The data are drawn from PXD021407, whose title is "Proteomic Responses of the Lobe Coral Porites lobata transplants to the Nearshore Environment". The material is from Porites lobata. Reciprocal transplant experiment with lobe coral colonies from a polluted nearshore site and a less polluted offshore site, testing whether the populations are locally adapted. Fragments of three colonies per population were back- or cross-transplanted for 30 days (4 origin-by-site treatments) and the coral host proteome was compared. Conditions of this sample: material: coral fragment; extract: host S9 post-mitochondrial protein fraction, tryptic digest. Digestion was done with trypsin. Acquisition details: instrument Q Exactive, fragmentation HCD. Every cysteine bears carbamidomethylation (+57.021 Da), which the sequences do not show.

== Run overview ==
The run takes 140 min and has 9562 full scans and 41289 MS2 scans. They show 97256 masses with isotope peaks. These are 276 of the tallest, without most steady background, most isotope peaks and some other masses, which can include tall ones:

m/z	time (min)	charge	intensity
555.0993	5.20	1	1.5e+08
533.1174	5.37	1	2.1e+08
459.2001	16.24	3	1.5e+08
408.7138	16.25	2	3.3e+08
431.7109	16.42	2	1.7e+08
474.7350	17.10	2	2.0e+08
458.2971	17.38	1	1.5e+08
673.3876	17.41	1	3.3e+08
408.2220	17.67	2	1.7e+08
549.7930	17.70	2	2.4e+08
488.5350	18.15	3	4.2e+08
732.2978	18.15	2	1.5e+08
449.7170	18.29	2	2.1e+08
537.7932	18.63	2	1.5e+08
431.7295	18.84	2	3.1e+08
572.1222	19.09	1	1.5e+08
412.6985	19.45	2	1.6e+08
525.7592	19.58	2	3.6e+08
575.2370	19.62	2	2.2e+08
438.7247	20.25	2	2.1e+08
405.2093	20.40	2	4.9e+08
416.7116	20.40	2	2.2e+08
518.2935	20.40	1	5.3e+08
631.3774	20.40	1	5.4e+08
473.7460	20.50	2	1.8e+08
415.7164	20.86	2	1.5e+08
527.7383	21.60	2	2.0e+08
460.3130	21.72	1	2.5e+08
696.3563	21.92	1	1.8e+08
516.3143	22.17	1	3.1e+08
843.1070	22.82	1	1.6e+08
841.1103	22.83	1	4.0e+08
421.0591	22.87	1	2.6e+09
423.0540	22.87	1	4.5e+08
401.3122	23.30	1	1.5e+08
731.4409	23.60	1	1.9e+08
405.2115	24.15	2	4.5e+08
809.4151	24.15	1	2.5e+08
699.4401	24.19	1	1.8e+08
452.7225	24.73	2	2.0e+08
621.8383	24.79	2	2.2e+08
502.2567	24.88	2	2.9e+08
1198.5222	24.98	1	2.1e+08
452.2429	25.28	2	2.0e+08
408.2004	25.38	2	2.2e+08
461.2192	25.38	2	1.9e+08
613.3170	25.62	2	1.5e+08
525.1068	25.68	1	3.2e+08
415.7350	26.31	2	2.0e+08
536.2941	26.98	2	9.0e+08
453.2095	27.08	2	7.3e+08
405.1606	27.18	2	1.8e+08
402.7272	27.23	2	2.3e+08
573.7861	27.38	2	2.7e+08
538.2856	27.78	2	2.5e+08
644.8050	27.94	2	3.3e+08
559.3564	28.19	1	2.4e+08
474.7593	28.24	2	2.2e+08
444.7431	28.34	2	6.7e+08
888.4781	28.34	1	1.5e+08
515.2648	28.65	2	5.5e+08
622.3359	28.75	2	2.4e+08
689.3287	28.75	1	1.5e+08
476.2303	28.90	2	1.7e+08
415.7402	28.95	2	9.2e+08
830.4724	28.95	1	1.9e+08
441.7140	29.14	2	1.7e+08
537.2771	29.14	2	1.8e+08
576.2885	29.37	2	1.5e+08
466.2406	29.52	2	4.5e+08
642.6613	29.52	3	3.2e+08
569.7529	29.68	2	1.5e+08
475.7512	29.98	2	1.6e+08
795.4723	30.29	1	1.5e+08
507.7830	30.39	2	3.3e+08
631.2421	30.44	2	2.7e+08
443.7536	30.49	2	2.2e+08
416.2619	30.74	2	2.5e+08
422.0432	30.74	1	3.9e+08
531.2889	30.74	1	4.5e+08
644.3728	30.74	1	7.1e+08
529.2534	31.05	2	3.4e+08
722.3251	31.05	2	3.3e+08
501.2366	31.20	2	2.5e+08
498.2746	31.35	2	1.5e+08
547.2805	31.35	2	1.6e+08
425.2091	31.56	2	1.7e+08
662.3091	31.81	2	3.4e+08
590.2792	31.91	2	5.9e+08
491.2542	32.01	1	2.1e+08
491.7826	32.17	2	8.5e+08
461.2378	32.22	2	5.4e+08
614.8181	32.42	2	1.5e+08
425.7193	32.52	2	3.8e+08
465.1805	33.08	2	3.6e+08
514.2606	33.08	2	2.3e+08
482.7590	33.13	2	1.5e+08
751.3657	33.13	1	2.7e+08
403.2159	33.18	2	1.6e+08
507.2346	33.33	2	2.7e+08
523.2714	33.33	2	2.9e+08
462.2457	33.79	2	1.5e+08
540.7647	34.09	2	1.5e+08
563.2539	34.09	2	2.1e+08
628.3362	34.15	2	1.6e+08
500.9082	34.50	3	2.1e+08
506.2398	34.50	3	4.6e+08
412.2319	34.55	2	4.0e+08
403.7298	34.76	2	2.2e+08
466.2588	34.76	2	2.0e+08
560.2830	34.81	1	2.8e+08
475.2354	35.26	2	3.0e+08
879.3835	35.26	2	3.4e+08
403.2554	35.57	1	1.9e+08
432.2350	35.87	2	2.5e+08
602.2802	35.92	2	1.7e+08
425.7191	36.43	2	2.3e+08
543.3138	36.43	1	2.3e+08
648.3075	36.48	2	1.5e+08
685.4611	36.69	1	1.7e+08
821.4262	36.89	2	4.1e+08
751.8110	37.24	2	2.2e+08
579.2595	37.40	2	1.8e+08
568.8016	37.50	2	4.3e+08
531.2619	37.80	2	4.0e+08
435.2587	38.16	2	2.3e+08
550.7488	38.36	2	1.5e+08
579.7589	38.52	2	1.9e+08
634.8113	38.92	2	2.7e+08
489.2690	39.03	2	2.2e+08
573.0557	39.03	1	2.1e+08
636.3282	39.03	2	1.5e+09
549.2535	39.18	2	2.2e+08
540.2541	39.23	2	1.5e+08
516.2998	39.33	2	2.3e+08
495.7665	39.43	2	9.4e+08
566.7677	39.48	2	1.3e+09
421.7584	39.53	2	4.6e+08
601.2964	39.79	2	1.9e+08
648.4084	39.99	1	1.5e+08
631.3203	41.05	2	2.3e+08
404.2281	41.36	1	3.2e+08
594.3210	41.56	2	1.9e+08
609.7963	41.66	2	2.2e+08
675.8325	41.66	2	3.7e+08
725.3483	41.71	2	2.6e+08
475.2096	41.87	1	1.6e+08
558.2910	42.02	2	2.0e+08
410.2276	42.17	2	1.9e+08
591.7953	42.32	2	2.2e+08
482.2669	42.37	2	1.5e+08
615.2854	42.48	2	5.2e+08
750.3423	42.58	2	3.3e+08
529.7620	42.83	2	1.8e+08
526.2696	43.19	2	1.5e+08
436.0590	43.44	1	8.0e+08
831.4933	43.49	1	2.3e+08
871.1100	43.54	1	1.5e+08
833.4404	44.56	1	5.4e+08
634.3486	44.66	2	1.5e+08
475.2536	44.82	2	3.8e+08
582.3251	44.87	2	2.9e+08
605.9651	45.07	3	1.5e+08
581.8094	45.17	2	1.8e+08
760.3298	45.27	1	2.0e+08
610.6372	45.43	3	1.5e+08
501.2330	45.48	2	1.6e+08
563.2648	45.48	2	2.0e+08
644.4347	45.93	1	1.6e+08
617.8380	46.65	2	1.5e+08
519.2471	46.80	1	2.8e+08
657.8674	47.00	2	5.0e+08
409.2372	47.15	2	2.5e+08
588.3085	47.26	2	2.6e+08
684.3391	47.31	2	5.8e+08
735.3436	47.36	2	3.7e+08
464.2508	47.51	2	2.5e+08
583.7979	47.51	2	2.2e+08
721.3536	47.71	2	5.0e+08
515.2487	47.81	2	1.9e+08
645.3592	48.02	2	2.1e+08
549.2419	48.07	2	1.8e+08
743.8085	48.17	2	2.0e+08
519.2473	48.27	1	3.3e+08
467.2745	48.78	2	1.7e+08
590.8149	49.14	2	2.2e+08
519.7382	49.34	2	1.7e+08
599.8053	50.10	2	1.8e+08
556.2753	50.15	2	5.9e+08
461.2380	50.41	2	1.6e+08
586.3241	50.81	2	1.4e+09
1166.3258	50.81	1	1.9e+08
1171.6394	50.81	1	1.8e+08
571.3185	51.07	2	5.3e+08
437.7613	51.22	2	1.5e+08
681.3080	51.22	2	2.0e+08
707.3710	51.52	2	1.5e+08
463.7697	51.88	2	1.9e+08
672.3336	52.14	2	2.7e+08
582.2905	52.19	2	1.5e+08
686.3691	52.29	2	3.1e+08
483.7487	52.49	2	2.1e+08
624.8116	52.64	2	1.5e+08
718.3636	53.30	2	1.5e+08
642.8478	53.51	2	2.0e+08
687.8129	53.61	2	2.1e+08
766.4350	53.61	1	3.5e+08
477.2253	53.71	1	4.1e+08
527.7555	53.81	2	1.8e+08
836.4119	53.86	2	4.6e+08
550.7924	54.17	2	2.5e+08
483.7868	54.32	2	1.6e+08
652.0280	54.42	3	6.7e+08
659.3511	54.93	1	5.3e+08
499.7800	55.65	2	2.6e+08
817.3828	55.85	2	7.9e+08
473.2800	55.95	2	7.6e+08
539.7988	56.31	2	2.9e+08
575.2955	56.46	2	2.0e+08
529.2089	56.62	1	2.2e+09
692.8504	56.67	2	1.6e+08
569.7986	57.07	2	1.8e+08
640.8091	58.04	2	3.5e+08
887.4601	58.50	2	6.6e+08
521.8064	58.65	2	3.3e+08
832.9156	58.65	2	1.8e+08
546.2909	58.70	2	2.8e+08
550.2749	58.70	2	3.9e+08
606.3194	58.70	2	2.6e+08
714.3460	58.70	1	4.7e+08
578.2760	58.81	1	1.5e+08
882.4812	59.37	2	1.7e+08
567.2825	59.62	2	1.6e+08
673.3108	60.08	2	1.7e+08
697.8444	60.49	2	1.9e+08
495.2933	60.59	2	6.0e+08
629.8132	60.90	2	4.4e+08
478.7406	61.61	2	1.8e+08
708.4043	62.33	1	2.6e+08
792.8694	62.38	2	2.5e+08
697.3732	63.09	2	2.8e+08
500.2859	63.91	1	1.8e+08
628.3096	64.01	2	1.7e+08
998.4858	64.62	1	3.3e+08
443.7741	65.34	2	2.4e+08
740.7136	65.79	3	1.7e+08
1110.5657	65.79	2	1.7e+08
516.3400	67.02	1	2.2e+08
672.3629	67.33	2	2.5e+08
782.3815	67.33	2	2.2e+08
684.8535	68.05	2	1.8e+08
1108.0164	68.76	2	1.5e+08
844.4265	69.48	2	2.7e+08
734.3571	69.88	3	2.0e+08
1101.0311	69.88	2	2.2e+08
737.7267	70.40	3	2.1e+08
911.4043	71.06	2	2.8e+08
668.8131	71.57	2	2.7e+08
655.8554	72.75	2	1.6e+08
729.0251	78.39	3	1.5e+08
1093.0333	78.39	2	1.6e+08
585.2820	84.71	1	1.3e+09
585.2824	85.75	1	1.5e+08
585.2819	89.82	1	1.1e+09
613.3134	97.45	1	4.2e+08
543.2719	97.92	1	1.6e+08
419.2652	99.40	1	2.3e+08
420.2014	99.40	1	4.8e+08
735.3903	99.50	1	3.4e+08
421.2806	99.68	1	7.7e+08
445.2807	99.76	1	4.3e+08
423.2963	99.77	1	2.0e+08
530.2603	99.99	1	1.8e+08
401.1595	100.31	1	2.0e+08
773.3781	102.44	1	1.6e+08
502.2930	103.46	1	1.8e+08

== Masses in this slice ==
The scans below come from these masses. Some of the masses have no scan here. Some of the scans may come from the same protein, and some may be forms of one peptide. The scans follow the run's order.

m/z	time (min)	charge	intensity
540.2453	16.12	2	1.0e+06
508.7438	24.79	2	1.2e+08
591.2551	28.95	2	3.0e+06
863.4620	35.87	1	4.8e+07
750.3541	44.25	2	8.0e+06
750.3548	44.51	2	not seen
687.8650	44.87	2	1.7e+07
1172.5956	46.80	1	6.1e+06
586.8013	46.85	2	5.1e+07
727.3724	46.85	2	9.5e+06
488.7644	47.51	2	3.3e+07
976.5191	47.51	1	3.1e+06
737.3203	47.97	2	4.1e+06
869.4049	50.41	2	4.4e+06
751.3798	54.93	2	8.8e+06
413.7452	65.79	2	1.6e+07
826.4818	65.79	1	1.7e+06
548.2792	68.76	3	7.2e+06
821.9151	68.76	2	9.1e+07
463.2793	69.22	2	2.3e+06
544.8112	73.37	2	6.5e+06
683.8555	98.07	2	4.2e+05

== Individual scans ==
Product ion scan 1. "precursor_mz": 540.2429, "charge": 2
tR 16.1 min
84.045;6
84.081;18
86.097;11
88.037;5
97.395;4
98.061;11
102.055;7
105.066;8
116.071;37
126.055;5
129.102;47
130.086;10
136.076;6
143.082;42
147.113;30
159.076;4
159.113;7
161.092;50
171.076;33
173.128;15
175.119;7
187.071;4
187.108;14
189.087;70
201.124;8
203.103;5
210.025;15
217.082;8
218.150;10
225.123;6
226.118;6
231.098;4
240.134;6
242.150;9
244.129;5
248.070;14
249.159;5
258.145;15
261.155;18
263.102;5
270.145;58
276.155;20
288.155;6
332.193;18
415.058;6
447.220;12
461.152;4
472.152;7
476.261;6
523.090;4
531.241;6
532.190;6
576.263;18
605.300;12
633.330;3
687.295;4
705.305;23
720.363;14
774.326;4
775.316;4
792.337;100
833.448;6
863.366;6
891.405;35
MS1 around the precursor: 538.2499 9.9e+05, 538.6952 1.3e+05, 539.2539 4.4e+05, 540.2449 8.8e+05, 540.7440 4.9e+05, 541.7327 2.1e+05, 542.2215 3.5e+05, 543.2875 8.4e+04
Explained peaks: y1 +K 147.11, y2 +N 261.16, y3 +A 332.19, y4 +D 447.22, y5 +E 576.26, y6 +E 705.31, y7 +S 792.34, y8 +V 891.41, b2 +ST 189.09, b3 +V 288.16, y1-H2O 129.10, y1-NH3 130.09, y2-NH3 244.13, y6-H2O 687.30, y7-H2O 774.33, y7-NH3 775.32, b2-H2O 171.08, b3-H2O 270.15, a2 161.09, precursor-H2O 2+ 531.24, int DA-CO 159.08, int VS-CO 159.11, int TV-CO 173.13, int DA 187.07, int VS 187.11, int TV 201.12, int SE 217.08, int SEED 461.15, imm E-H2O 84.05, imm K-NH3 84.08, imm E 102.06
Candidate sequences:
1. STVSEEDANK (highly likely)
From: Annexin (PLOB_00046273, A0ABN8PPI5)

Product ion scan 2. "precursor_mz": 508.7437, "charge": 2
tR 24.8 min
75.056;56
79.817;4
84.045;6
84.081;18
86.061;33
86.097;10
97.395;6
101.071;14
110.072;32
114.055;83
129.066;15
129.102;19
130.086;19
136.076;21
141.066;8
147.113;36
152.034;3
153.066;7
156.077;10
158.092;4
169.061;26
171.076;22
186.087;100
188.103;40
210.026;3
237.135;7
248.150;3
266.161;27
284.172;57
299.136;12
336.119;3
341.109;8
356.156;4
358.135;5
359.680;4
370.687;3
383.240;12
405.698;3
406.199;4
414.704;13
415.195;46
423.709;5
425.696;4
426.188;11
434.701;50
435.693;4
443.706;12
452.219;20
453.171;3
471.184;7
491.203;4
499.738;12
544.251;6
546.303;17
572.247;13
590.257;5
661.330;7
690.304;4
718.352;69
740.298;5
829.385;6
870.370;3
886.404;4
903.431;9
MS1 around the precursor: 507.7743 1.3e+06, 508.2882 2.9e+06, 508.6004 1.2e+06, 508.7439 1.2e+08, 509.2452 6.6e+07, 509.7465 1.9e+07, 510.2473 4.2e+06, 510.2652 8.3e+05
Explained peaks: y1 +K 147.11, y2 +H 284.17, y3 +V 383.24, y4 +Y 546.30, y5 +D 661.33, y6 +G 718.35, y6 2+ 359.68, y7 2+ +Q 423.71, y8 +G 903.43, y8 2+ 452.22, b1 +(+42.01)-A 114.06, b2 +G 171.08, b3 +Q 299.14, b4 +G 356.16, b5 +D 471.18, b8 +YVH 870.37, b8 2+ 435.69, y1-H2O 129.10, y1-NH3 130.09, y2-H2O 266.16, y7-NH3 829.39, y7-H2O 2+ 414.70, y7-NH3 2+ 415.20, y8-NH3 886.40, y8-NH3 2+ 443.71, b2-H2O 153.07, b5-H2O 453.17, a1 86.06, precursor-H2O 2+ 499.74, int GQ-CO 158.09, int GQ 186.09, int VH 237.14, int GDY 336.12, int GQGD 358.14, imm Q-NH3 84.05, imm K-NH3 84.08, imm Q 101.07, imm H 110.07, imm Y 136.08
Candidate sequences:
1. (+42.01)-AGQGDYVHK (almost certain)
From: Uncharacterized protein (PLOB_00044706, A0ABN8PKG7)

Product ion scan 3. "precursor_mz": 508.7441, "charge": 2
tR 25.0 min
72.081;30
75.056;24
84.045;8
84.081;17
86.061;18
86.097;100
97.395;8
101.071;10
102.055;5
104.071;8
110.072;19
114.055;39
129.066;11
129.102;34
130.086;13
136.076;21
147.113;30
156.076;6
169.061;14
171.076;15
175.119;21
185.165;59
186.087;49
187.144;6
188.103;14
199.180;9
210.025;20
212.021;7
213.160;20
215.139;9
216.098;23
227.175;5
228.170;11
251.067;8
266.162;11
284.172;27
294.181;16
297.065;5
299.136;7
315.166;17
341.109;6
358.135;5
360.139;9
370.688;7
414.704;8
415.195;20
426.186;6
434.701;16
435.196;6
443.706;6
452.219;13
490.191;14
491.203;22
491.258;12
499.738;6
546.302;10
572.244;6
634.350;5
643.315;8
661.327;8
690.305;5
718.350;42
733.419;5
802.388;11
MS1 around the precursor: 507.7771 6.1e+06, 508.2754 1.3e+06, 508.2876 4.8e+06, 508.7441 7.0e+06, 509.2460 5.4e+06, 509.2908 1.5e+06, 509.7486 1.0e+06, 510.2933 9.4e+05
The same precursor as scan 2 and at about the same time. Recurring here: scan 2's b2, b3, y1, y2, y4, y5, y6 and y8 2+.
Explained peaks: y1 +K 147.11, y2 +H 284.17, y4 +YV 546.30, y5 +D 661.33, y6 +G 718.35, y8 2+ +GQ 452.22, b1 +(+42.01)-A 114.06, b2 +G 171.08, b3 +Q 299.14, y1-H2O 129.10, y1-NH3 130.09, y2-H2O 266.16, y5-H2O 643.32, y7-H2O 2+ 414.70, y7-NH3 2+ 415.20, y8-NH3 2+ 443.71, a1 86.06, precursor-H2O 2+ 499.74, int GQGD 358.14, imm V 72.08, imm Q-NH3 84.05, imm K-NH3 84.08, imm Q 101.07, imm H 110.07, imm Y 136.08
Candidate sequences:
1. (+42.01)-AGQGDYVHK (almost certain)
From: Uncharacterized protein (PLOB_00044706, A0ABN8PKG7)

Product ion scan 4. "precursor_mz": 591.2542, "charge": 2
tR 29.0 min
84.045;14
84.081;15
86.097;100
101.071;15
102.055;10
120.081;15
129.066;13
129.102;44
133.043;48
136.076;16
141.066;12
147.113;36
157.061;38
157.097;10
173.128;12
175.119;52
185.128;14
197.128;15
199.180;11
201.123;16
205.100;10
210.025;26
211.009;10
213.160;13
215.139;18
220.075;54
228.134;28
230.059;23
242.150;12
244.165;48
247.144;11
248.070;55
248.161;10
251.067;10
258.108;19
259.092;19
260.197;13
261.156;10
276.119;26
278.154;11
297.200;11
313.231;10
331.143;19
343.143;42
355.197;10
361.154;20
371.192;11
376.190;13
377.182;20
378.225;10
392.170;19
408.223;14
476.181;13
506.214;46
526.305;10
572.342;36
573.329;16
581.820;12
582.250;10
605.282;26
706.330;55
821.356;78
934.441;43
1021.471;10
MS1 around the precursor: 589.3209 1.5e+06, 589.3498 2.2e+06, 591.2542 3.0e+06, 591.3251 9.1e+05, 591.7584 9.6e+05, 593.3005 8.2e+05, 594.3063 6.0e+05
Explained peaks: y1 +R 175.12, y3 +GC 392.17, y4 +N 506.21, y5 +V 605.28, y6 +T 706.33, y7 +D 821.36, y8 +L 934.44, y9 +S 1021.47, b2 +CS 248.07, b3 +L 361.15, b4 +D 476.18, b2-H2O 230.06, b3-H2O 343.14, a1 133.04, a2 220.08, precursor-H2O 2+ 582.25, int SL-CO 173.13, int SL 201.12, imm L/I 86.10
Candidate sequences:
1. CSLDTVNGCR (almost certain)
From: GST C-terminal domain-containing protein (PLOB_00005203, A0ABN8QDQ4)

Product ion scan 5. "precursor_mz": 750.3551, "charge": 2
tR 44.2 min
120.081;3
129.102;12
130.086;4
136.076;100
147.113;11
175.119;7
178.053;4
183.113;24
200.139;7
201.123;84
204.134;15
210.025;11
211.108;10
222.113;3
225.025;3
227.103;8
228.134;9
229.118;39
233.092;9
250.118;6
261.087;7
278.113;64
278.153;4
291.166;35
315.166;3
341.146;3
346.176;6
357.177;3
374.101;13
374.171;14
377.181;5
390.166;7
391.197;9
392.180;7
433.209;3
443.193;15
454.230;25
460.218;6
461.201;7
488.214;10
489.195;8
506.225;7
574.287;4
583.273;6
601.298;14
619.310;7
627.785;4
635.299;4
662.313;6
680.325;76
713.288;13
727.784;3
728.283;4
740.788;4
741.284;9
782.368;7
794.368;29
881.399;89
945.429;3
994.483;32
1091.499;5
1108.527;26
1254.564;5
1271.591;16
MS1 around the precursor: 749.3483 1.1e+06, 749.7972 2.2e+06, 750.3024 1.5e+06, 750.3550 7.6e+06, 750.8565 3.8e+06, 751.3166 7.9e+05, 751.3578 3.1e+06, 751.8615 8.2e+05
Explained peaks: y1 +K 147.11, y2 +G 204.13, y3 +S 291.17, y4 +Y 454.23, y5 +E 583.27, y6 +P 680.33, y7 +N 794.37, y8 +S 881.40, y9 +L 994.48, y10 +N 1108.53, y11 +Y 1271.59, b2 +EV 229.12, b3 +Y 392.18, b4 +N 506.23, b5 +L 619.31, y1-H2O 129.10, y1-NH3 130.09, y6-H2O 662.31, y10-NH3 1091.50, y11-NH3 1254.56, y11-NH3 2+ 627.79, b2-H2O 211.11, b3-H2O 374.17, b4-H2O 488.21, b4-NH3 489.20, b5-H2O 601.30, a2 201.12, int NL-CO 200.14, int PE 227.10, int NL 228.13, int YN-CO 250.12, int YN 278.11, int NLS 315.17, int NPE 341.15, int VYN 377.18, int PEY 390.17, int YNL 391.20, imm Y 136.08
Candidate sequences:
1. EVYNLSNPEYSGK (almost certain)
From: GST C-terminal domain-containing protein (PLOB_00005203, A0ABN8QDQ4)

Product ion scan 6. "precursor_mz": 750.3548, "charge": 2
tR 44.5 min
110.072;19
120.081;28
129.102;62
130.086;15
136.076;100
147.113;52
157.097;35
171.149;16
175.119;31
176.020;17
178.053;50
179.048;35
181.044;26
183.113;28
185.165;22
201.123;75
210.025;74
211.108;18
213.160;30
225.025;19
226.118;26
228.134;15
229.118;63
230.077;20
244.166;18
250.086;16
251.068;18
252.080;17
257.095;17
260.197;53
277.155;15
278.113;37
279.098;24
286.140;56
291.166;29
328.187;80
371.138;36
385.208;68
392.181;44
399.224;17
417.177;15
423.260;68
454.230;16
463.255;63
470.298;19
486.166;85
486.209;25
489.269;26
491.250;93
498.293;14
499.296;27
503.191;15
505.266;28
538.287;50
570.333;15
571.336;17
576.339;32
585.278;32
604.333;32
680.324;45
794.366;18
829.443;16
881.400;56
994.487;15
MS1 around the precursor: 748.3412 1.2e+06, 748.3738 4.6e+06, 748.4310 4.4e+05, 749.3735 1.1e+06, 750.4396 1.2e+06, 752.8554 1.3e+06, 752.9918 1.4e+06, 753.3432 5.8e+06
The same precursor as scan 5 and at about the same time. The peaks in common include that scan's b3, y1, y3, y4, y6, y7, y8 and y9.
Explained peaks: y1 +K 147.11, y3 +SG 291.17, y4 +Y 454.23, y6 +PE 680.32, y7 +N 794.37, y8 +S 881.40, y9 +L 994.49, b2 +EV 229.12, b3 +Y 392.18, y1-H2O 129.10, y1-NH3 130.09, b2-H2O 211.11, a2 201.12, imm Y 136.08
Candidate sequences:
1. EVYNLSNPEYSGK (almost certain)
From: GST C-terminal domain-containing protein (PLOB_00005203, A0ABN8QDQ4)

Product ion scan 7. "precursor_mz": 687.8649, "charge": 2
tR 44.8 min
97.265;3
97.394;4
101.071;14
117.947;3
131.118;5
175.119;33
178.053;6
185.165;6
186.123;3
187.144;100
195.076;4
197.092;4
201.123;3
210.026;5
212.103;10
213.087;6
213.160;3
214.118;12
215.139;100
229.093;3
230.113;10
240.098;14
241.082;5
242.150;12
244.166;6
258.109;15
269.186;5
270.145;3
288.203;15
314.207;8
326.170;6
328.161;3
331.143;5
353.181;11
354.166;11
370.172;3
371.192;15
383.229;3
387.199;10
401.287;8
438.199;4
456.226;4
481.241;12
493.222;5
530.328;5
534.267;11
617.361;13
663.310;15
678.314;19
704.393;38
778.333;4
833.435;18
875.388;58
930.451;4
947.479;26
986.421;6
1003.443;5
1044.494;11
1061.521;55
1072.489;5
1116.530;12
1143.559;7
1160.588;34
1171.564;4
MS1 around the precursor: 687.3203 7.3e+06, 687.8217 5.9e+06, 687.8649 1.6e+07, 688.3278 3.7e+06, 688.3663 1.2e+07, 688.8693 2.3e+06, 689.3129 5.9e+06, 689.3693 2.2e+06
Explained peaks: y1 +R 175.12, y2 +I 288.20, y3 +I 401.29, y4 +E 530.33, y5 +S 617.36, y6 +S 704.39, y7 +E 833.44, y8 +N 947.48, y9 +N 1061.52, y10 +V 1160.59, b2 +TL 215.14, b3 +V 314.21, y8-NH3 930.45, y9-NH3 1044.49, y10-NH3 1143.56, a2 187.14, int LV-CO 185.17, int VN-CO 186.12, int LV 213.16, int VN 214.12, int NN 229.09, int VNN 328.16
Candidate sequences:
1. TLVNNESSEIIR (almost certain)
From: GST C-terminal domain-containing protein (PLOB_00005203, A0ABN8QDQ4)
Further peaks fit a co-eluting peptide: QELQPDEFPDR/2 at m/z 687.32, with b2 258.11, b3 371.19, y3 387.20, y4 534.27, y5 663.31, y6 778.33, y7 875.39, y8 1003.44, y9 1116.53

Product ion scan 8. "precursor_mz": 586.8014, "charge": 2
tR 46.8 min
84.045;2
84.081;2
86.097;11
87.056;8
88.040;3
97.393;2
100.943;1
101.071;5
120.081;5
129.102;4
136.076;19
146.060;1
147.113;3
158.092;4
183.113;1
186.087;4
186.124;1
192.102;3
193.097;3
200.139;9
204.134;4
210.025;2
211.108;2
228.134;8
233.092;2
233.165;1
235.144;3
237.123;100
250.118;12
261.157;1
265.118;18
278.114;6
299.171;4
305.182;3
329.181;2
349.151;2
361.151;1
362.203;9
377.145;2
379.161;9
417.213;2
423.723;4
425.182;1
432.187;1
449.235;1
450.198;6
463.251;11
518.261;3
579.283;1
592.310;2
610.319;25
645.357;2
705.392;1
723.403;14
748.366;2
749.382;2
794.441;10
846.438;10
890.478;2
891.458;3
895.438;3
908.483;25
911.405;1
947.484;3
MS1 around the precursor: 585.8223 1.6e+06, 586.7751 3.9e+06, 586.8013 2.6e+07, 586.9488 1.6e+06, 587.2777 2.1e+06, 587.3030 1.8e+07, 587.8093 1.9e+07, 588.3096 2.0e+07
Explained peaks: y1 +K 147.11, y2 +G 204.13, y3 +T 305.18, y4 +G 362.20, y5 +T 463.25, y6 +F 610.32, y7 +I 723.40, y8 +A 794.44, y9 +N 908.48, b2 +TY 265.12, b3 +N 379.16, b4 +A 450.20, y1-H2O 129.10, y2-H2O 186.12, y6-H2O 592.31, y7-H2O 705.39, y9-H2O 890.48, y9-NH3 891.46, b3-H2O 361.15, b4-H2O 432.19, a2 237.12, int NA-CO 158.09, int NA 186.09, int IF-CO 233.17, int YN-CO 250.12, int IF 261.16, int YN 278.11, int NAI 299.17, int YNA 349.15, imm K-NH3 84.08, imm L/I 86.10, imm N 87.06, imm F 120.08, imm Y 136.08
Candidate sequences:
1. TYNAIFTGTGK (almost certain)
From: Uncharacterized protein (PLOB_00044706, A0ABN8PKG7)

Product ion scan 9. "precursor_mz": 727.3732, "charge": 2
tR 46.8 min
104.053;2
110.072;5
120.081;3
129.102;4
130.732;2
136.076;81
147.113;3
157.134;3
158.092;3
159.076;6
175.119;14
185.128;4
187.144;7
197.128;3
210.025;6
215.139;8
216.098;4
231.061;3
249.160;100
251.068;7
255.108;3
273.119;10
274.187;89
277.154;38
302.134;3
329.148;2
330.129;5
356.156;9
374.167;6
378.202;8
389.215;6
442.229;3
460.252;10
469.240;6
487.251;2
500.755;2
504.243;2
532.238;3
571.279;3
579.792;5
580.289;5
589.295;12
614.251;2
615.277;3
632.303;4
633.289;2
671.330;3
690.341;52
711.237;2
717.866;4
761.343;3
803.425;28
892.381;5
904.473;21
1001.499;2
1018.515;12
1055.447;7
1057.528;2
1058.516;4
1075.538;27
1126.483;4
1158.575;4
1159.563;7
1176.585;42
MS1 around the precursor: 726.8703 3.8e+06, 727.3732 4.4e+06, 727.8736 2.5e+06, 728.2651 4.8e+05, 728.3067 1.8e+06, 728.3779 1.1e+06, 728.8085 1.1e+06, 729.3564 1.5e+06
Explained peaks: y1 +R 175.12, y2 +V 274.19, y3 +D 389.22, y4 +A 460.25, y5 +E 589.30, y6 +T 690.34, y7 +I 803.43, y8 +T 904.47, y9 +N 1018.52, y10 +G 1075.54, y11 +T 1176.59, b2 +YL 277.15, b3 +T 378.20, y1-NH3 158.09, y5-H2O 571.28, y9-NH3 1001.50, y9-H2O 2+ 500.76, y10-H2O 1057.53, y10-NH3 1058.52, y11-H2O 1158.58, y11-NH3 1159.56, y11-H2O 2+ 579.79, y11-NH3 2+ 580.29, b5-NH3 532.24, b6-H2O 632.30, b6-NH3 633.29, a2 249.16, precursor-H2O 2+ 717.87, int TG 159.08, int LT-CO 187.14, int LT-H2O 197.13, int LT 215.14, int NT 216.10, int TGN-H2O 255.11, int TGN 273.12, int TEA 302.13, int TGNT 374.17, imm Y 136.08
Candidate sequences:
1. YLTGNTITEADVR selected as M+1 (almost certain)
From: GST C-terminal domain-containing protein (PLOB_00005203, A0ABN8QDQ4)

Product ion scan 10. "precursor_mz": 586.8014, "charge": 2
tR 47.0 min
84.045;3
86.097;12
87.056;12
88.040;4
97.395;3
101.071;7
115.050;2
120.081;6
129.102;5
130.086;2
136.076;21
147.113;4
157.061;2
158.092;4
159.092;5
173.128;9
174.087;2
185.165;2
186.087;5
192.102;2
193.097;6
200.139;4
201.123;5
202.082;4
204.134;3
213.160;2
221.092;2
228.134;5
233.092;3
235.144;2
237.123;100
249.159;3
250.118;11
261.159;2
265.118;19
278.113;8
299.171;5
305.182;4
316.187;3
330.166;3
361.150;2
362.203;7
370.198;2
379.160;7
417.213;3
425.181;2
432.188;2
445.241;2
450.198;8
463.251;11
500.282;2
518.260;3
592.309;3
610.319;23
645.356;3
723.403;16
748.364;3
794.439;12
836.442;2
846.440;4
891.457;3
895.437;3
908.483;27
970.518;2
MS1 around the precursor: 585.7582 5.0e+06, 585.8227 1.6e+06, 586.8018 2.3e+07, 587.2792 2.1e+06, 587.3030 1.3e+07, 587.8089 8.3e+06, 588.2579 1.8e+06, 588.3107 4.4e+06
Same precursor as scan 8 and at about the same time. The peaks in common include that scan's y2, y3, y4, y5, y6, y7, y8 and y9.
Explained peaks: y1 +K 147.11, y2 +G 204.13, y3 +T 305.18, y4 +G 362.20, y5 +T 463.25, y6 +F 610.32, y7 +I 723.40, y8 +A 794.44, y9 +N 908.48, b2 +TY 265.12, b3 +N 379.16, b4 +A 450.20, y1-H2O 129.10, y1-NH3 130.09, y5-H2O 445.24, y6-H2O 592.31, y9-NH3 891.46, b3-H2O 361.15, b4-H2O 432.19, a2 237.12, int NA-CO 158.09, int NA 186.09, int YN-CO 250.12, int IF 261.16, int YN 278.11, int NAI 299.17, imm L/I 86.10, imm N 87.06, imm F 120.08, imm Y 136.08
Candidate sequences:
1. TYNAIFTGTGK (almost certain)
From: Uncharacterized protein (PLOB_00044706, A0ABN8PKG7)

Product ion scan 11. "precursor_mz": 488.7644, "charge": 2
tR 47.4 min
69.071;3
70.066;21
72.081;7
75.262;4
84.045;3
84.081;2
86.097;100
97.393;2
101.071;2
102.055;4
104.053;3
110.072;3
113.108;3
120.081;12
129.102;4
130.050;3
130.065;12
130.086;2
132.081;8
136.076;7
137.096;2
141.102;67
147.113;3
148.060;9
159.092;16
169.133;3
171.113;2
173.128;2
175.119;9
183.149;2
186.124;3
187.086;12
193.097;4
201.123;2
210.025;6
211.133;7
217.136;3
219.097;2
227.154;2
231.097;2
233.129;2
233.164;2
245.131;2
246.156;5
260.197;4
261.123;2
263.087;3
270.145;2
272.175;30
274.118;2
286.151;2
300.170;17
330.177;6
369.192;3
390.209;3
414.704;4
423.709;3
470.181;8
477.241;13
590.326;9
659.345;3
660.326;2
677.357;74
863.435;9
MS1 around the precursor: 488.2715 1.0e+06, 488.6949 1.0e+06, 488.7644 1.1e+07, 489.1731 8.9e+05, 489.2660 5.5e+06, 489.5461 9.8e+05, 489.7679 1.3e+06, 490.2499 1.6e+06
Explained peaks: y1 +R 175.12, y3 +SQ 390.21, y4 +S 477.24, y5 +L 590.33, y6 +S 677.36, y7 +W 863.44, b2 +IW 300.17, y2-NH3 286.15, y6-H2O 659.35, y6-NH3 660.33, y6-H2O 2+ 330.18, y7-NH3 2+ 423.71, b3-H2O 369.19, a2 272.18, int SL-CO 173.13, int SL 201.12, int WS 274.12, imm Q-NH3 84.05, imm L/I 86.10, imm Q 101.07, imm W 159.09
Candidate sequences:
1. IWSLSSQR (almost certain)
From: Uncharacterized protein (PLOB_00044706, A0ABN8PKG7)

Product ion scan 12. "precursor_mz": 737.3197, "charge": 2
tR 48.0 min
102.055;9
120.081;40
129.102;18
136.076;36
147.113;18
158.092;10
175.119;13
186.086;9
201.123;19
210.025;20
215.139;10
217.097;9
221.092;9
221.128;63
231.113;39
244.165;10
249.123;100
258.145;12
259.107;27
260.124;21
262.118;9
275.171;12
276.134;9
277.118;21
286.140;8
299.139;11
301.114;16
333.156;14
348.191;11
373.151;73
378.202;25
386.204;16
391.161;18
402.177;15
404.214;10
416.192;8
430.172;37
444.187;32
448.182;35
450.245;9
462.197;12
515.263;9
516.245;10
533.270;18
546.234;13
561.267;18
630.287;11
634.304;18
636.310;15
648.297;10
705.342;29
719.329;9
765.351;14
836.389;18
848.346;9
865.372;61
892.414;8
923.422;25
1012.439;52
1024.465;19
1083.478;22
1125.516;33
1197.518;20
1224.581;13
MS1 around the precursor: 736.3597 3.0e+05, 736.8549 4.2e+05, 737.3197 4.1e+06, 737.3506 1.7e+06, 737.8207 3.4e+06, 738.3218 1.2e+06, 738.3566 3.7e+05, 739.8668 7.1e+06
Explained peaks: y1 +K 147.11, y2 +Q 275.17, y3 +E 404.21, y5 +TE 634.30, y6 +A 705.34, y7 +C 865.37, y8 +F 1012.44, y9 +A 1083.48, y10 +N 1197.52, b2 +EF 277.12, b3 +N 391.16, b4 +A 462.20, y1-H2O 129.10, y2-NH3 258.15, y3-H2O 386.20, y7-NH3 848.35, b2-H2O 259.11, b3-H2O 373.15, b4-H2O 444.19, a1 102.06, a2 249.12, int NA-CO 158.09, int NA 186.09, int FN 262.12, int FNA 333.16, imm F 120.08
Candidate sequences:
1. EFNAFCATEEQK (almost certain)
From: GST C-terminal domain-containing protein (PLOB_00005203, A0ABN8QDQ4)

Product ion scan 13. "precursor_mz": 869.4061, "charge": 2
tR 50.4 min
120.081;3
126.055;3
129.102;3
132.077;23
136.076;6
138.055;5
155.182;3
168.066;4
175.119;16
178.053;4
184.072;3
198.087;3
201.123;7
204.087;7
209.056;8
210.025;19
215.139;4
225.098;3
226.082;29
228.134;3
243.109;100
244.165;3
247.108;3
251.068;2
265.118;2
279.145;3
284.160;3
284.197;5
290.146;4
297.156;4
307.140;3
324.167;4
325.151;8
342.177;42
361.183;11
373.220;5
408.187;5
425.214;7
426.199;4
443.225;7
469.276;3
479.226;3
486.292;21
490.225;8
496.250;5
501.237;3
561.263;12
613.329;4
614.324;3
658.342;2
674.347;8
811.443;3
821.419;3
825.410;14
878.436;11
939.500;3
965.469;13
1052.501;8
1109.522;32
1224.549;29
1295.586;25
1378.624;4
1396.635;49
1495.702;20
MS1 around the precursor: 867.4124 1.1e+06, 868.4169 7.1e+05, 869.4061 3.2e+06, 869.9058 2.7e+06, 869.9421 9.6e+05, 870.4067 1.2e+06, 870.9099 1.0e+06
Explained peaks: y1 +R 175.12, y2 +D 290.15, y3 +A 361.18, y4 +E 490.23, y5 +A 561.26, y6 +L 674.35, y7 +F 821.42, y8 +G 878.44, y9 +S 965.47, y10 +S 1052.50, y11 +G 1109.52, y12 +D 1224.55, y13 +A 1295.59, y14 +T 1396.64, y15 +V 1495.70, b2 +NQ 243.11, b3 +V 342.18, b4 +T 443.23, y14-H2O 1378.62, b2-H2O 225.10, b2-NH3 226.08, b3-H2O 324.17, b3-NH3 325.15, b4-H2O 425.21, b4-NH3 426.20, b5-H2O 496.25, int VT 201.12, int QV 228.13, imm F 120.08
Candidate sequences:
1. NQVTADGSSGFLAEADR (almost certain)
From: GST C-terminal domain-containing protein (PLOB_00005203, A0ABN8QDQ4)

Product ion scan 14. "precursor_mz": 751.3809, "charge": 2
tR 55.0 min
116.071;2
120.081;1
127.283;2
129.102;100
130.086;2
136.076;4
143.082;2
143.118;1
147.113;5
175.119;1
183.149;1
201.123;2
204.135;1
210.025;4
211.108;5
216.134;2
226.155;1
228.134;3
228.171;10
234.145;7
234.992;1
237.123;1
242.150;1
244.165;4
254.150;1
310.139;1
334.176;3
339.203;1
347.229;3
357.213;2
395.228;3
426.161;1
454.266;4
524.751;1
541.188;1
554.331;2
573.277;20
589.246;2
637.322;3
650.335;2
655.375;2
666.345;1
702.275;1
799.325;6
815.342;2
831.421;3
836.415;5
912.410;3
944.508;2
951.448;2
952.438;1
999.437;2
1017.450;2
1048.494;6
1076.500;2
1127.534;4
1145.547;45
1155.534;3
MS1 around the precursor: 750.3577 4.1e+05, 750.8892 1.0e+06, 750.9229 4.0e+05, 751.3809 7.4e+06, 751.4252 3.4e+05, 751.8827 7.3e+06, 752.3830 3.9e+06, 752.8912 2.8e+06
Explained peaks: y1 +K 147.11, y2 +S 234.15, y3 +I 347.23, y6 +STD 650.34, y7 +W 836.42, y8 +D 951.45, y9 +P 1048.49, y9 2+ 524.75, y10 +P 1145.55, y10 2+ 573.28, y11 2+ +K 637.32, b3 +(+42.01)-SVK 357.21, b4 +P 454.27, b6 +PD 666.35, b10 1155.53, y1-H2O 129.10, y1-NH3 130.09, y2-H2O 216.13, y10-H2O 1127.53, b2-H2O 211.11, b3-H2O 339.20, a2 201.12, int KP 226.16, int VK 228.17, int PPD 310.14, int PDWSTD 702.28
Candidate sequences:
1. (+42.01)-SVKPPDWSTDISK (almost certain)
From: GST C-terminal domain-containing protein (PLOB_00005203, A0ABN8QDQ4)

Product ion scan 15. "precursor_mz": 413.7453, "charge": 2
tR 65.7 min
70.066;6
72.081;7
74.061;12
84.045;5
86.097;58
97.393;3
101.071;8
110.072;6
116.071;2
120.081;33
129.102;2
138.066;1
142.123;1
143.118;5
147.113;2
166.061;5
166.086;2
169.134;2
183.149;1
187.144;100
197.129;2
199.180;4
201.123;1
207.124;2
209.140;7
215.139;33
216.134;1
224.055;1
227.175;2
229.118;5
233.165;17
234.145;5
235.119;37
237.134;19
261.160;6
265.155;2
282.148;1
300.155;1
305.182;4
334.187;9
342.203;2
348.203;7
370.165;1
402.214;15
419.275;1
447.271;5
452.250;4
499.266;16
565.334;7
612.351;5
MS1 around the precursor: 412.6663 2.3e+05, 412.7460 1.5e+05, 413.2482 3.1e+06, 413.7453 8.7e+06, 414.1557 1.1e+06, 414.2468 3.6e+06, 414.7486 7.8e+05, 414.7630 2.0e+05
Explained peaks: y1 +F 166.09, y2 +V 265.16, y3 +H 402.21, y4 +P 499.27, y5 +I 612.35, b2 +TL 215.14, b2-H2O 197.13, a1 74.06, a2 187.14, int LI-CO 199.18, int PH-CO 207.12, int HV-CO 209.14, int LI 227.18, int PH 235.12, int HV 237.13, int PHV 334.19, int IPH 348.20, int IPHV 447.27, imm P 70.07, imm V 72.08, imm L/I 86.10, imm H 110.07, imm F 120.08
Candidate sequences:
1. TLIPHVF (almost certain)
From: Uncharacterized protein (PLOB_00044706, A0ABN8PKG7)

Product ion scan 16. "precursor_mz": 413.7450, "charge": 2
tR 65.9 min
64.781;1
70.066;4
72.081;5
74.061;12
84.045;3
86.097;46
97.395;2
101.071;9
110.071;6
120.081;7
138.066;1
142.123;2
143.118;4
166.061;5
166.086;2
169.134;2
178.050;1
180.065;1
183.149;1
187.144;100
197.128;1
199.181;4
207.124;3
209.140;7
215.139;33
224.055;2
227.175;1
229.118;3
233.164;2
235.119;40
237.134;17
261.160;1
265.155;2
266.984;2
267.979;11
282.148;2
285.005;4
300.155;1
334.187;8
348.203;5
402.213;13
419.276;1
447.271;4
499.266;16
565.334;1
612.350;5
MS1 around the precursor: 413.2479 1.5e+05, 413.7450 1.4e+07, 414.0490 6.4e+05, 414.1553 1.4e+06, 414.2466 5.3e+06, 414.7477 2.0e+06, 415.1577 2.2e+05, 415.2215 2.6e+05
Same precursor as scan 15 and at about the same time. The peaks in common include that scan's b2, y1, y2, y3, y4 and y5.
Explained peaks: y1 +F 166.09, y2 +V 265.16, y3 +H 402.21, y4 +P 499.27, y5 +I 612.35, b2 +TL 215.14, b2-H2O 197.13, a1 74.06, a2 187.14, int LI-CO 199.18, int PH-CO 207.12, int HV-CO 209.14, int LI 227.18, int PH 235.12, int HV 237.13, int PHV 334.19, int IPH 348.20, int IPHV 447.27, imm P 70.07, imm V 72.08, imm L/I 86.10, imm H 110.07, imm F 120.08
Candidate sequences:
1. TLIPHVF (highly likely)
From: Uncharacterized protein (PLOB_00044706, A0ABN8PKG7)

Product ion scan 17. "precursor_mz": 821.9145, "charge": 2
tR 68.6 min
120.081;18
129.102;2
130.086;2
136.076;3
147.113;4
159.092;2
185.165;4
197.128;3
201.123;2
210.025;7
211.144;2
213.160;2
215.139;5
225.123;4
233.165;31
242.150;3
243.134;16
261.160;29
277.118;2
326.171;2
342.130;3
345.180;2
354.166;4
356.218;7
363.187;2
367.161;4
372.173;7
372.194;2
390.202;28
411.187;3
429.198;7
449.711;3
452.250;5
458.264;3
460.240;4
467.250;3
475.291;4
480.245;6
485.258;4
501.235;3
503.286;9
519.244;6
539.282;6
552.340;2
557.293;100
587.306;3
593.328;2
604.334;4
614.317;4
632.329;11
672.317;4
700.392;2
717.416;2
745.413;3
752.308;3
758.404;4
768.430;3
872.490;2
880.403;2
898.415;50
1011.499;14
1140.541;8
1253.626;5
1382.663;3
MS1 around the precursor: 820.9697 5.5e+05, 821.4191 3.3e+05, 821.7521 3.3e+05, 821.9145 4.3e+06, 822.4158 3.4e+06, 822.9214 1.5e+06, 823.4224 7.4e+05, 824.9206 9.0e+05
Explained peaks: y1 +K 147.11, y3 +SE 363.19, y4 +P 460.24, y5 +P 557.29, y6 +D 672.32, y8 +PE 898.42, y8 2+ 449.71, y9 +L 1011.50, y10 +E 1140.54, y11 +L 1253.63, y12 +E 1382.66, b2 +FL 261.16, b3 +E 390.20, b4 +L 503.29, b5 +E 632.33, b6 +L 745.41, y1-H2O 129.10, y1-NH3 130.09, y3-H2O 345.18, y5-H2O 539.28, y8-H2O 880.40, b3-H2O 372.19, b5-H2O 614.32, a2 233.17, a4 475.29, a5 604.33, a6 717.42, int LP 211.14, int LE-CO 215.14, int LE-H2O 225.12, int LE 243.13, int PED 342.13, int ELE-H2O 354.17, int LEL 356.22, int ELE 372.17, int PPSE 411.19, int LELE 485.26, imm F 120.08
Candidate sequences:
1. FLELELPEDPPSEK (almost certain)
From: Uncharacterized protein (PLOB_00044706, A0ABN8PKG7)

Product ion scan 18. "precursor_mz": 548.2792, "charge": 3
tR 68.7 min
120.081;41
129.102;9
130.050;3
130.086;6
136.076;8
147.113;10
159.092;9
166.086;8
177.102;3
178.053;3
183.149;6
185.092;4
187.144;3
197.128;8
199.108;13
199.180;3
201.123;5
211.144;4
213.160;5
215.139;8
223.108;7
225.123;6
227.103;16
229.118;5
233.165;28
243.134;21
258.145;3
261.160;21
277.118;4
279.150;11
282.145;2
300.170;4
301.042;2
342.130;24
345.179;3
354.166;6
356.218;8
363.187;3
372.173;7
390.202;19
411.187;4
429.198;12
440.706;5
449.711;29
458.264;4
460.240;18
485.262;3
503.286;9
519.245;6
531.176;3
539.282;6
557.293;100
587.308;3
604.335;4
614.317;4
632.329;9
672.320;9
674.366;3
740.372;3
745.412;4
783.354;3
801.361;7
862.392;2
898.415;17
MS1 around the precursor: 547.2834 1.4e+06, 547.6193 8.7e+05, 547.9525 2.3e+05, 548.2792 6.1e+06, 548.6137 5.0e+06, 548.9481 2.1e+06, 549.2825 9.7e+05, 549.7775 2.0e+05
The same neutral mass as scan 17, in a different charge state and at about the same time. Recurring here: scan 17's b6, y1, y3, y4, y5, y6, y8 and y8 2+.
Explained peaks: y1 +K 147.11, y3 +SE 363.19, y4 +P 460.24, y5 +P 557.29, y5 2+ 279.15, y6 +D 672.32, y7 +E 801.36, y8 +P 898.42, y8 2+ 449.71, b2 +FL 261.16, b3 +E 390.20, b4 +L 503.29, b5 +E 632.33, b6 +L 745.41, y1-H2O 129.10, y1-NH3 130.09, y2-H2O 258.15, y3-H2O 345.18, y5-H2O 539.28, y7-H2O 783.35, y8-H2O 2+ 440.71, b5-H2O 614.32, a2 233.17, a5 604.34, int LP-CO 183.15, int PS 185.09, int PE-CO 199.11, int LP 211.14, int LE-CO 215.14, int LE-H2O 225.12, int PE 227.10, int LE 243.13, int PPS 282.15, int PED 342.13, int ELE-H2O 354.17, int LEL 356.22, int ELE 372.17, int PPSE 411.19, int LELE 485.26, imm F 120.08
Candidate sequences:
1. FLELELPEDPPSEK (almost certain)
From: Uncharacterized protein (PLOB_00044706, A0ABN8PKG7)

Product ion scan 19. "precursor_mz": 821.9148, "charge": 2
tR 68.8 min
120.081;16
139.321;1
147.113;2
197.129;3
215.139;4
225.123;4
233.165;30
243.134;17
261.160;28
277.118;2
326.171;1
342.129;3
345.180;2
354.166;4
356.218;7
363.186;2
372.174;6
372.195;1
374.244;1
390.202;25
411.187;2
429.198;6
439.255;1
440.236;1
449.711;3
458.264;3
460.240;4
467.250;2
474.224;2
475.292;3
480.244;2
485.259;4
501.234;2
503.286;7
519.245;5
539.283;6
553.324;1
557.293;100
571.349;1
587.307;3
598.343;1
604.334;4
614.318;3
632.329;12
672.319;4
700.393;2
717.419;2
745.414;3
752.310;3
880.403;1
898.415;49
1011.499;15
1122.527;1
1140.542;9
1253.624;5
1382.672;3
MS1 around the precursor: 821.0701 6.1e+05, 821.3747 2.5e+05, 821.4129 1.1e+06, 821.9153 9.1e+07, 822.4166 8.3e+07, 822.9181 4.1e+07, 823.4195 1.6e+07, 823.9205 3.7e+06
Same precursor as scan 17 and at about the same time. The peaks in common include that scan's y5, y6, y8, y8 2+, y9, y10, y11 and y12.
Explained peaks: y1 +K 147.11, y3 +SE 363.19, y4 +P 460.24, y5 +P 557.29, y6 +D 672.32, y8 +PE 898.42, y8 2+ 449.71, y9 +L 1011.50, y10 +E 1140.54, y11 +L 1253.62, y12 +E 1382.67, b2 +FL 261.16, b3 +E 390.20, b4 +L 503.29, b5 +E 632.33, b6 +L 745.41, y3-H2O 345.18, y5-H2O 539.28, y8-H2O 880.40, y10-H2O 1122.53, b3-H2O 372.20, b5-H2O 614.32, a2 233.17, a4 475.29, a5 604.33, a6 717.42, int LE-CO 215.14, int LE-H2O 225.12, int LE 243.13, int PED 342.13, int ELE-H2O 354.17, int LEL 356.22, int ELE 372.17, int PPSE 411.19, int LELE 485.26, imm F 120.08
Candidate sequences:
1. FLELELPEDPPSEK (almost certain)
From: Uncharacterized protein (PLOB_00044706, A0ABN8PKG7)

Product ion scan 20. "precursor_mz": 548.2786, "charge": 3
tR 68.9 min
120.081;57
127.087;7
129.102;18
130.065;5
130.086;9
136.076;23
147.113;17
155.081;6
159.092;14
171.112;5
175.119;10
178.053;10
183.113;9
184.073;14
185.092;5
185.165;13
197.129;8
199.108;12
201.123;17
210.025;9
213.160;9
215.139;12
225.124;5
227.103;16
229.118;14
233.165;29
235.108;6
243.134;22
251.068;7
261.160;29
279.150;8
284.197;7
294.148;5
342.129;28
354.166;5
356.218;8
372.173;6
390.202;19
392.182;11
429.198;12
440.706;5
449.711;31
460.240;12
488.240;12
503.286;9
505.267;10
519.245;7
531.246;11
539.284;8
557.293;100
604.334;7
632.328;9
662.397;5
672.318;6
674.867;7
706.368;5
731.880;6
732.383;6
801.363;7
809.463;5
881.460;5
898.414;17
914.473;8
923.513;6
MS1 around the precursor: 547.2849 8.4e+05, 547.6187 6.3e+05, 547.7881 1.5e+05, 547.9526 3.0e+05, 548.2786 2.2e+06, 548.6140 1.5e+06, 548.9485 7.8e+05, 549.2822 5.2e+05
The same neutral mass as scan 17, at another charge and at about the same time. Shared peaks include that scan's b4, b5, y1, y4, y5, y6, y8 and y8 2+.
Explained peaks: y1 +K 147.11, y4 +PSE 460.24, y5 +P 557.29, y5 2+ 279.15, y6 +D 672.32, y7 +E 801.36, y8 +P 898.41, y8 2+ 449.71, b2 +FL 261.16, b3 +E 390.20, b4 +L 503.29, b5 +E 632.33, y1-H2O 129.10, y1-NH3 130.09, y5-H2O 539.28, y7-H2O 2+ 392.18, y8-H2O 2+ 440.71, a2 233.17, a5 604.33, int PS 185.09, int PE-CO 199.11, int LE-CO 215.14, int LE-H2O 225.12, int PE 227.10, int LE 243.13, int PED 342.13, int ELE-H2O 354.17, int LEL 356.22, int ELE 372.17, imm F 120.08
Candidate sequences:
1. FLELELPEDPPSEK (almost certain)
From: Uncharacterized protein (PLOB_00044706, A0ABN8PKG7)

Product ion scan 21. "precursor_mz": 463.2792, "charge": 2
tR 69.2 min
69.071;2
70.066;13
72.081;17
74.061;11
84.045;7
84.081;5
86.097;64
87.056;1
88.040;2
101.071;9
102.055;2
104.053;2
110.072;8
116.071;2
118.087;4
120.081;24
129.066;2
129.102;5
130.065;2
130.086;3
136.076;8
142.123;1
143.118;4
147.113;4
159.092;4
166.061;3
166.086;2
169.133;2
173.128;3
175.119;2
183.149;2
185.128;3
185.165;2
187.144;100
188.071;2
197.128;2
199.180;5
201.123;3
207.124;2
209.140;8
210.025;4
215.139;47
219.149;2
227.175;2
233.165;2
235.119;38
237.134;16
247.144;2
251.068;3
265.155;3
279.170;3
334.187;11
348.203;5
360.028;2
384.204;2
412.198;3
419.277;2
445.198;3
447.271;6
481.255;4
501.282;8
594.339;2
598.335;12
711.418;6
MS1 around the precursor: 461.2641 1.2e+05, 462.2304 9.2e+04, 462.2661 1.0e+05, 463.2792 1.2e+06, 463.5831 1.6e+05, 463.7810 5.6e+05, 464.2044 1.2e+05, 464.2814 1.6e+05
Compared with scan 15, this peptide measures about 99.07 Da heavier. The peaks in common include that scan's b2. Moved by the same mass: scan 15's y1 to 265.16 (y2 here), y3 to 501.28 (y4 here), y4 to 598.34 (y5 here), y5 to 711.42 (y6 here).
Explained peaks: y1 +V 118.09, y2 +F 265.16, y4 +HV 501.28, y5 +P 598.34, y6 +I 711.42, b2 +TL 215.14, y2-H2O 247.14, b2-H2O 197.13, a1 74.06, a2 187.14, int LI-CO 199.18, int PH-CO 207.12, int HV-CO 209.14, int LI 227.18, int PH 235.12, int HV 237.13, int PHV 334.19, int IPH 348.20, int HVF 384.20, int IPHV 447.27, int PHVF 481.26, imm P 70.07, imm V 72.08, imm L/I 86.10, imm H 110.07, imm F 120.08
Candidate sequences:
1. TLIPHVFV (highly likely)
From: Uncharacterized protein (PLOB_00044706, A0ABN8PKG7)

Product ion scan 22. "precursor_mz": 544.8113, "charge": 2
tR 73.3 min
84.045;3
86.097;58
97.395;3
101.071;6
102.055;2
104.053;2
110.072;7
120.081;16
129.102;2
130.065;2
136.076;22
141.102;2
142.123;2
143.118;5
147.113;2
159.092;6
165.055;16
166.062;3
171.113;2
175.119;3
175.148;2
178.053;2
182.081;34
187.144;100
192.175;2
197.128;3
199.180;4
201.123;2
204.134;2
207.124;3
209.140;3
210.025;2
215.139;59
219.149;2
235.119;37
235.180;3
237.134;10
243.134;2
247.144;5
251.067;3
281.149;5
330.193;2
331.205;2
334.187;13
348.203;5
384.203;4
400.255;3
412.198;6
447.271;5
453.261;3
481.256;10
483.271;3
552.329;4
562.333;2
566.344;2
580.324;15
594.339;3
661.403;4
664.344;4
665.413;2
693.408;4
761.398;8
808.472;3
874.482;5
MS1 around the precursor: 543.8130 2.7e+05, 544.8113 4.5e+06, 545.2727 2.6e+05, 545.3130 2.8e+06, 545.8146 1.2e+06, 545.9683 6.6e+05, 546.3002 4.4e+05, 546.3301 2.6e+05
Compared with scan 21, this peptide measures about 163.06 Da heavier. The peaks in common include that scan's b2. Moved by the same mass: scan 21's y1 to 281.15 (y2 here), y4 to 664.34 (y5 here), y5 to 761.40 (y6 here), y6 to 874.48 (y7 here).
Explained peaks: y1 +Y 182.08, y2 +V 281.15, y5 +HVF 664.34, y6 +P 761.40, y7 +I 874.48, b2 +TL 215.14, b5 +IPH 562.33, b6 +V 661.40, b6 2+ 331.21, b7 +F 808.47, b2-H2O 197.13, a2 187.14, int PH-CO 207.12, int HV-CO 209.14, int VF-CO 219.15, int PH 235.12, int HV 237.13, int VF 247.14, int PHV 334.19, int IPH 348.20, int HVF 384.20, int IPHV 447.27, int PHVF 481.26, int HVFV 483.27, int PHVFV 580.32, imm L/I 86.10, imm H 110.07, imm F 120.08, imm Y 136.08
Candidate sequences:
1. TLIPHVFVY (almost certain)
From: Uncharacterized protein (PLOB_00044706, A0ABN8PKG7)

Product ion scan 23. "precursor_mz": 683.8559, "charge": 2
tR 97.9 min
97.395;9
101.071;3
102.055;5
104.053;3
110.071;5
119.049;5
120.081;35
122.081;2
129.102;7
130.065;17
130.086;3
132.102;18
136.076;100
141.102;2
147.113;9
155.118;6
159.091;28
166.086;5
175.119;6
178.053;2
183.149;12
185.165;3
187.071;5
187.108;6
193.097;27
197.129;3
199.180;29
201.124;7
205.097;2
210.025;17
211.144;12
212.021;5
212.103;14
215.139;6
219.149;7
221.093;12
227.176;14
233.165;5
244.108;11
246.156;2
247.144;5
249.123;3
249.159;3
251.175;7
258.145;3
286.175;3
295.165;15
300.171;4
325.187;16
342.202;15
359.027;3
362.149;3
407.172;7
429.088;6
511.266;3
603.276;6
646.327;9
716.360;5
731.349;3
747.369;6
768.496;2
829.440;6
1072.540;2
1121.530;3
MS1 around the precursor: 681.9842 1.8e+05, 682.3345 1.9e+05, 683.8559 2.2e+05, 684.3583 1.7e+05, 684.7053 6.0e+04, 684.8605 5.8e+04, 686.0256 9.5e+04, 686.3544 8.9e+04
Explained peaks: y1 +L 132.10, y2 +Y 295.17, b2 +II 227.18, b3 +D 342.20, b6 +YPN 716.36, b7 +I 829.44, b9 +WG 1072.54, a2 199.18, int PNI 325.19, int WGY 407.17, int PNIW 511.27, int PNIWGY 731.35, imm Y 136.08, imm W 159.09
Candidate sequences:
1. IIDYPNIWGYL (almost certain)
From: GST C-terminal domain-containing protein (PLOB_00005203, A0ABN8QDQ4)

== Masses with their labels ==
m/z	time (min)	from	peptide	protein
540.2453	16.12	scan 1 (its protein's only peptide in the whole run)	STVSEEDANK	Annexin (A0ABN8PPI5) (rests on one peptide)
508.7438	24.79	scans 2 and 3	(+42.01)-AGQGDYVHK	Uncharacterized protein (A0ABN8PKG7)
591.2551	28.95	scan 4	CSLDTVNGCR	GST C-terminal domain-containing protein (A0ABN8QDQ4)
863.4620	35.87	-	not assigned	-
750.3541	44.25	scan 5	EVYNLSNPEYSGK	GST C-terminal domain-containing protein (A0ABN8QDQ4)
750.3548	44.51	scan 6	EVYNLSNPEYSGK	GST C-terminal domain-containing protein (A0ABN8QDQ4)
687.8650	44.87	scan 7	TLVNNESSEIIR	GST C-terminal domain-containing protein (A0ABN8QDQ4)
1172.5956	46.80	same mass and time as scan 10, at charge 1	TYNAIFTGTGK	Uncharacterized protein (A0ABN8PKG7)
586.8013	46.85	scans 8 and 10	TYNAIFTGTGK	Uncharacterized protein (A0ABN8PKG7)
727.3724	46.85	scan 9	YLTGNTITEADVR selected as M+1	GST C-terminal domain-containing protein (A0ABN8QDQ4)
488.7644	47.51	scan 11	IWSLSSQR	Uncharacterized protein (A0ABN8PKG7)
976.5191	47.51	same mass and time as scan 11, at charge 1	IWSLSSQR	Uncharacterized protein (A0ABN8PKG7)
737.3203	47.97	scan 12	EFNAFCATEEQK	GST C-terminal domain-containing protein (A0ABN8QDQ4)
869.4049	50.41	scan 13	NQVTADGSSGFLAEADR	GST C-terminal domain-containing protein (A0ABN8QDQ4)
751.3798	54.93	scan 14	(+42.01)-SVKPPDWSTDISK	GST C-terminal domain-containing protein (A0ABN8QDQ4)
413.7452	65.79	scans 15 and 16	TLIPHVF	Uncharacterized protein (A0ABN8PKG7)
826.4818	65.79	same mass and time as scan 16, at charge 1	TLIPHVF	Uncharacterized protein (A0ABN8PKG7)
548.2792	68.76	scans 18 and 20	FLELELPEDPPSEK	Uncharacterized protein (A0ABN8PKG7)
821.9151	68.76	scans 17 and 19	FLELELPEDPPSEK	Uncharacterized protein (A0ABN8PKG7)
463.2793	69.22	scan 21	TLIPHVFV	Uncharacterized protein (A0ABN8PKG7)
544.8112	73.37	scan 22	TLIPHVFVY	Uncharacterized protein (A0ABN8PKG7)
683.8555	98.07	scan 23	IIDYPNIWGYL	GST C-terminal domain-containing protein (A0ABN8QDQ4)

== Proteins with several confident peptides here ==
- Scans 2, 3, 8, 10, 11, 15, 16, 17, 18, 19, 20, 21 and 22: 7 peptides of Uncharacterized protein (PLOB_00044706, A0ABN8PKG7). These scans cover residues 2-32, 38-48 and 60-68 of its 183 residues.
- Scans 4, 5, 6, 7, 9, 12, 13, 14 and 23: 8 peptides of GST C-terminal domain-containing protein (PLOB_00005203, A0ABN8QDQ4). These scans cover residues 2-14, 27-43, 94-103, 107-119, 132-143, 148-159, 222-234 and 257-267 of its 317 residues.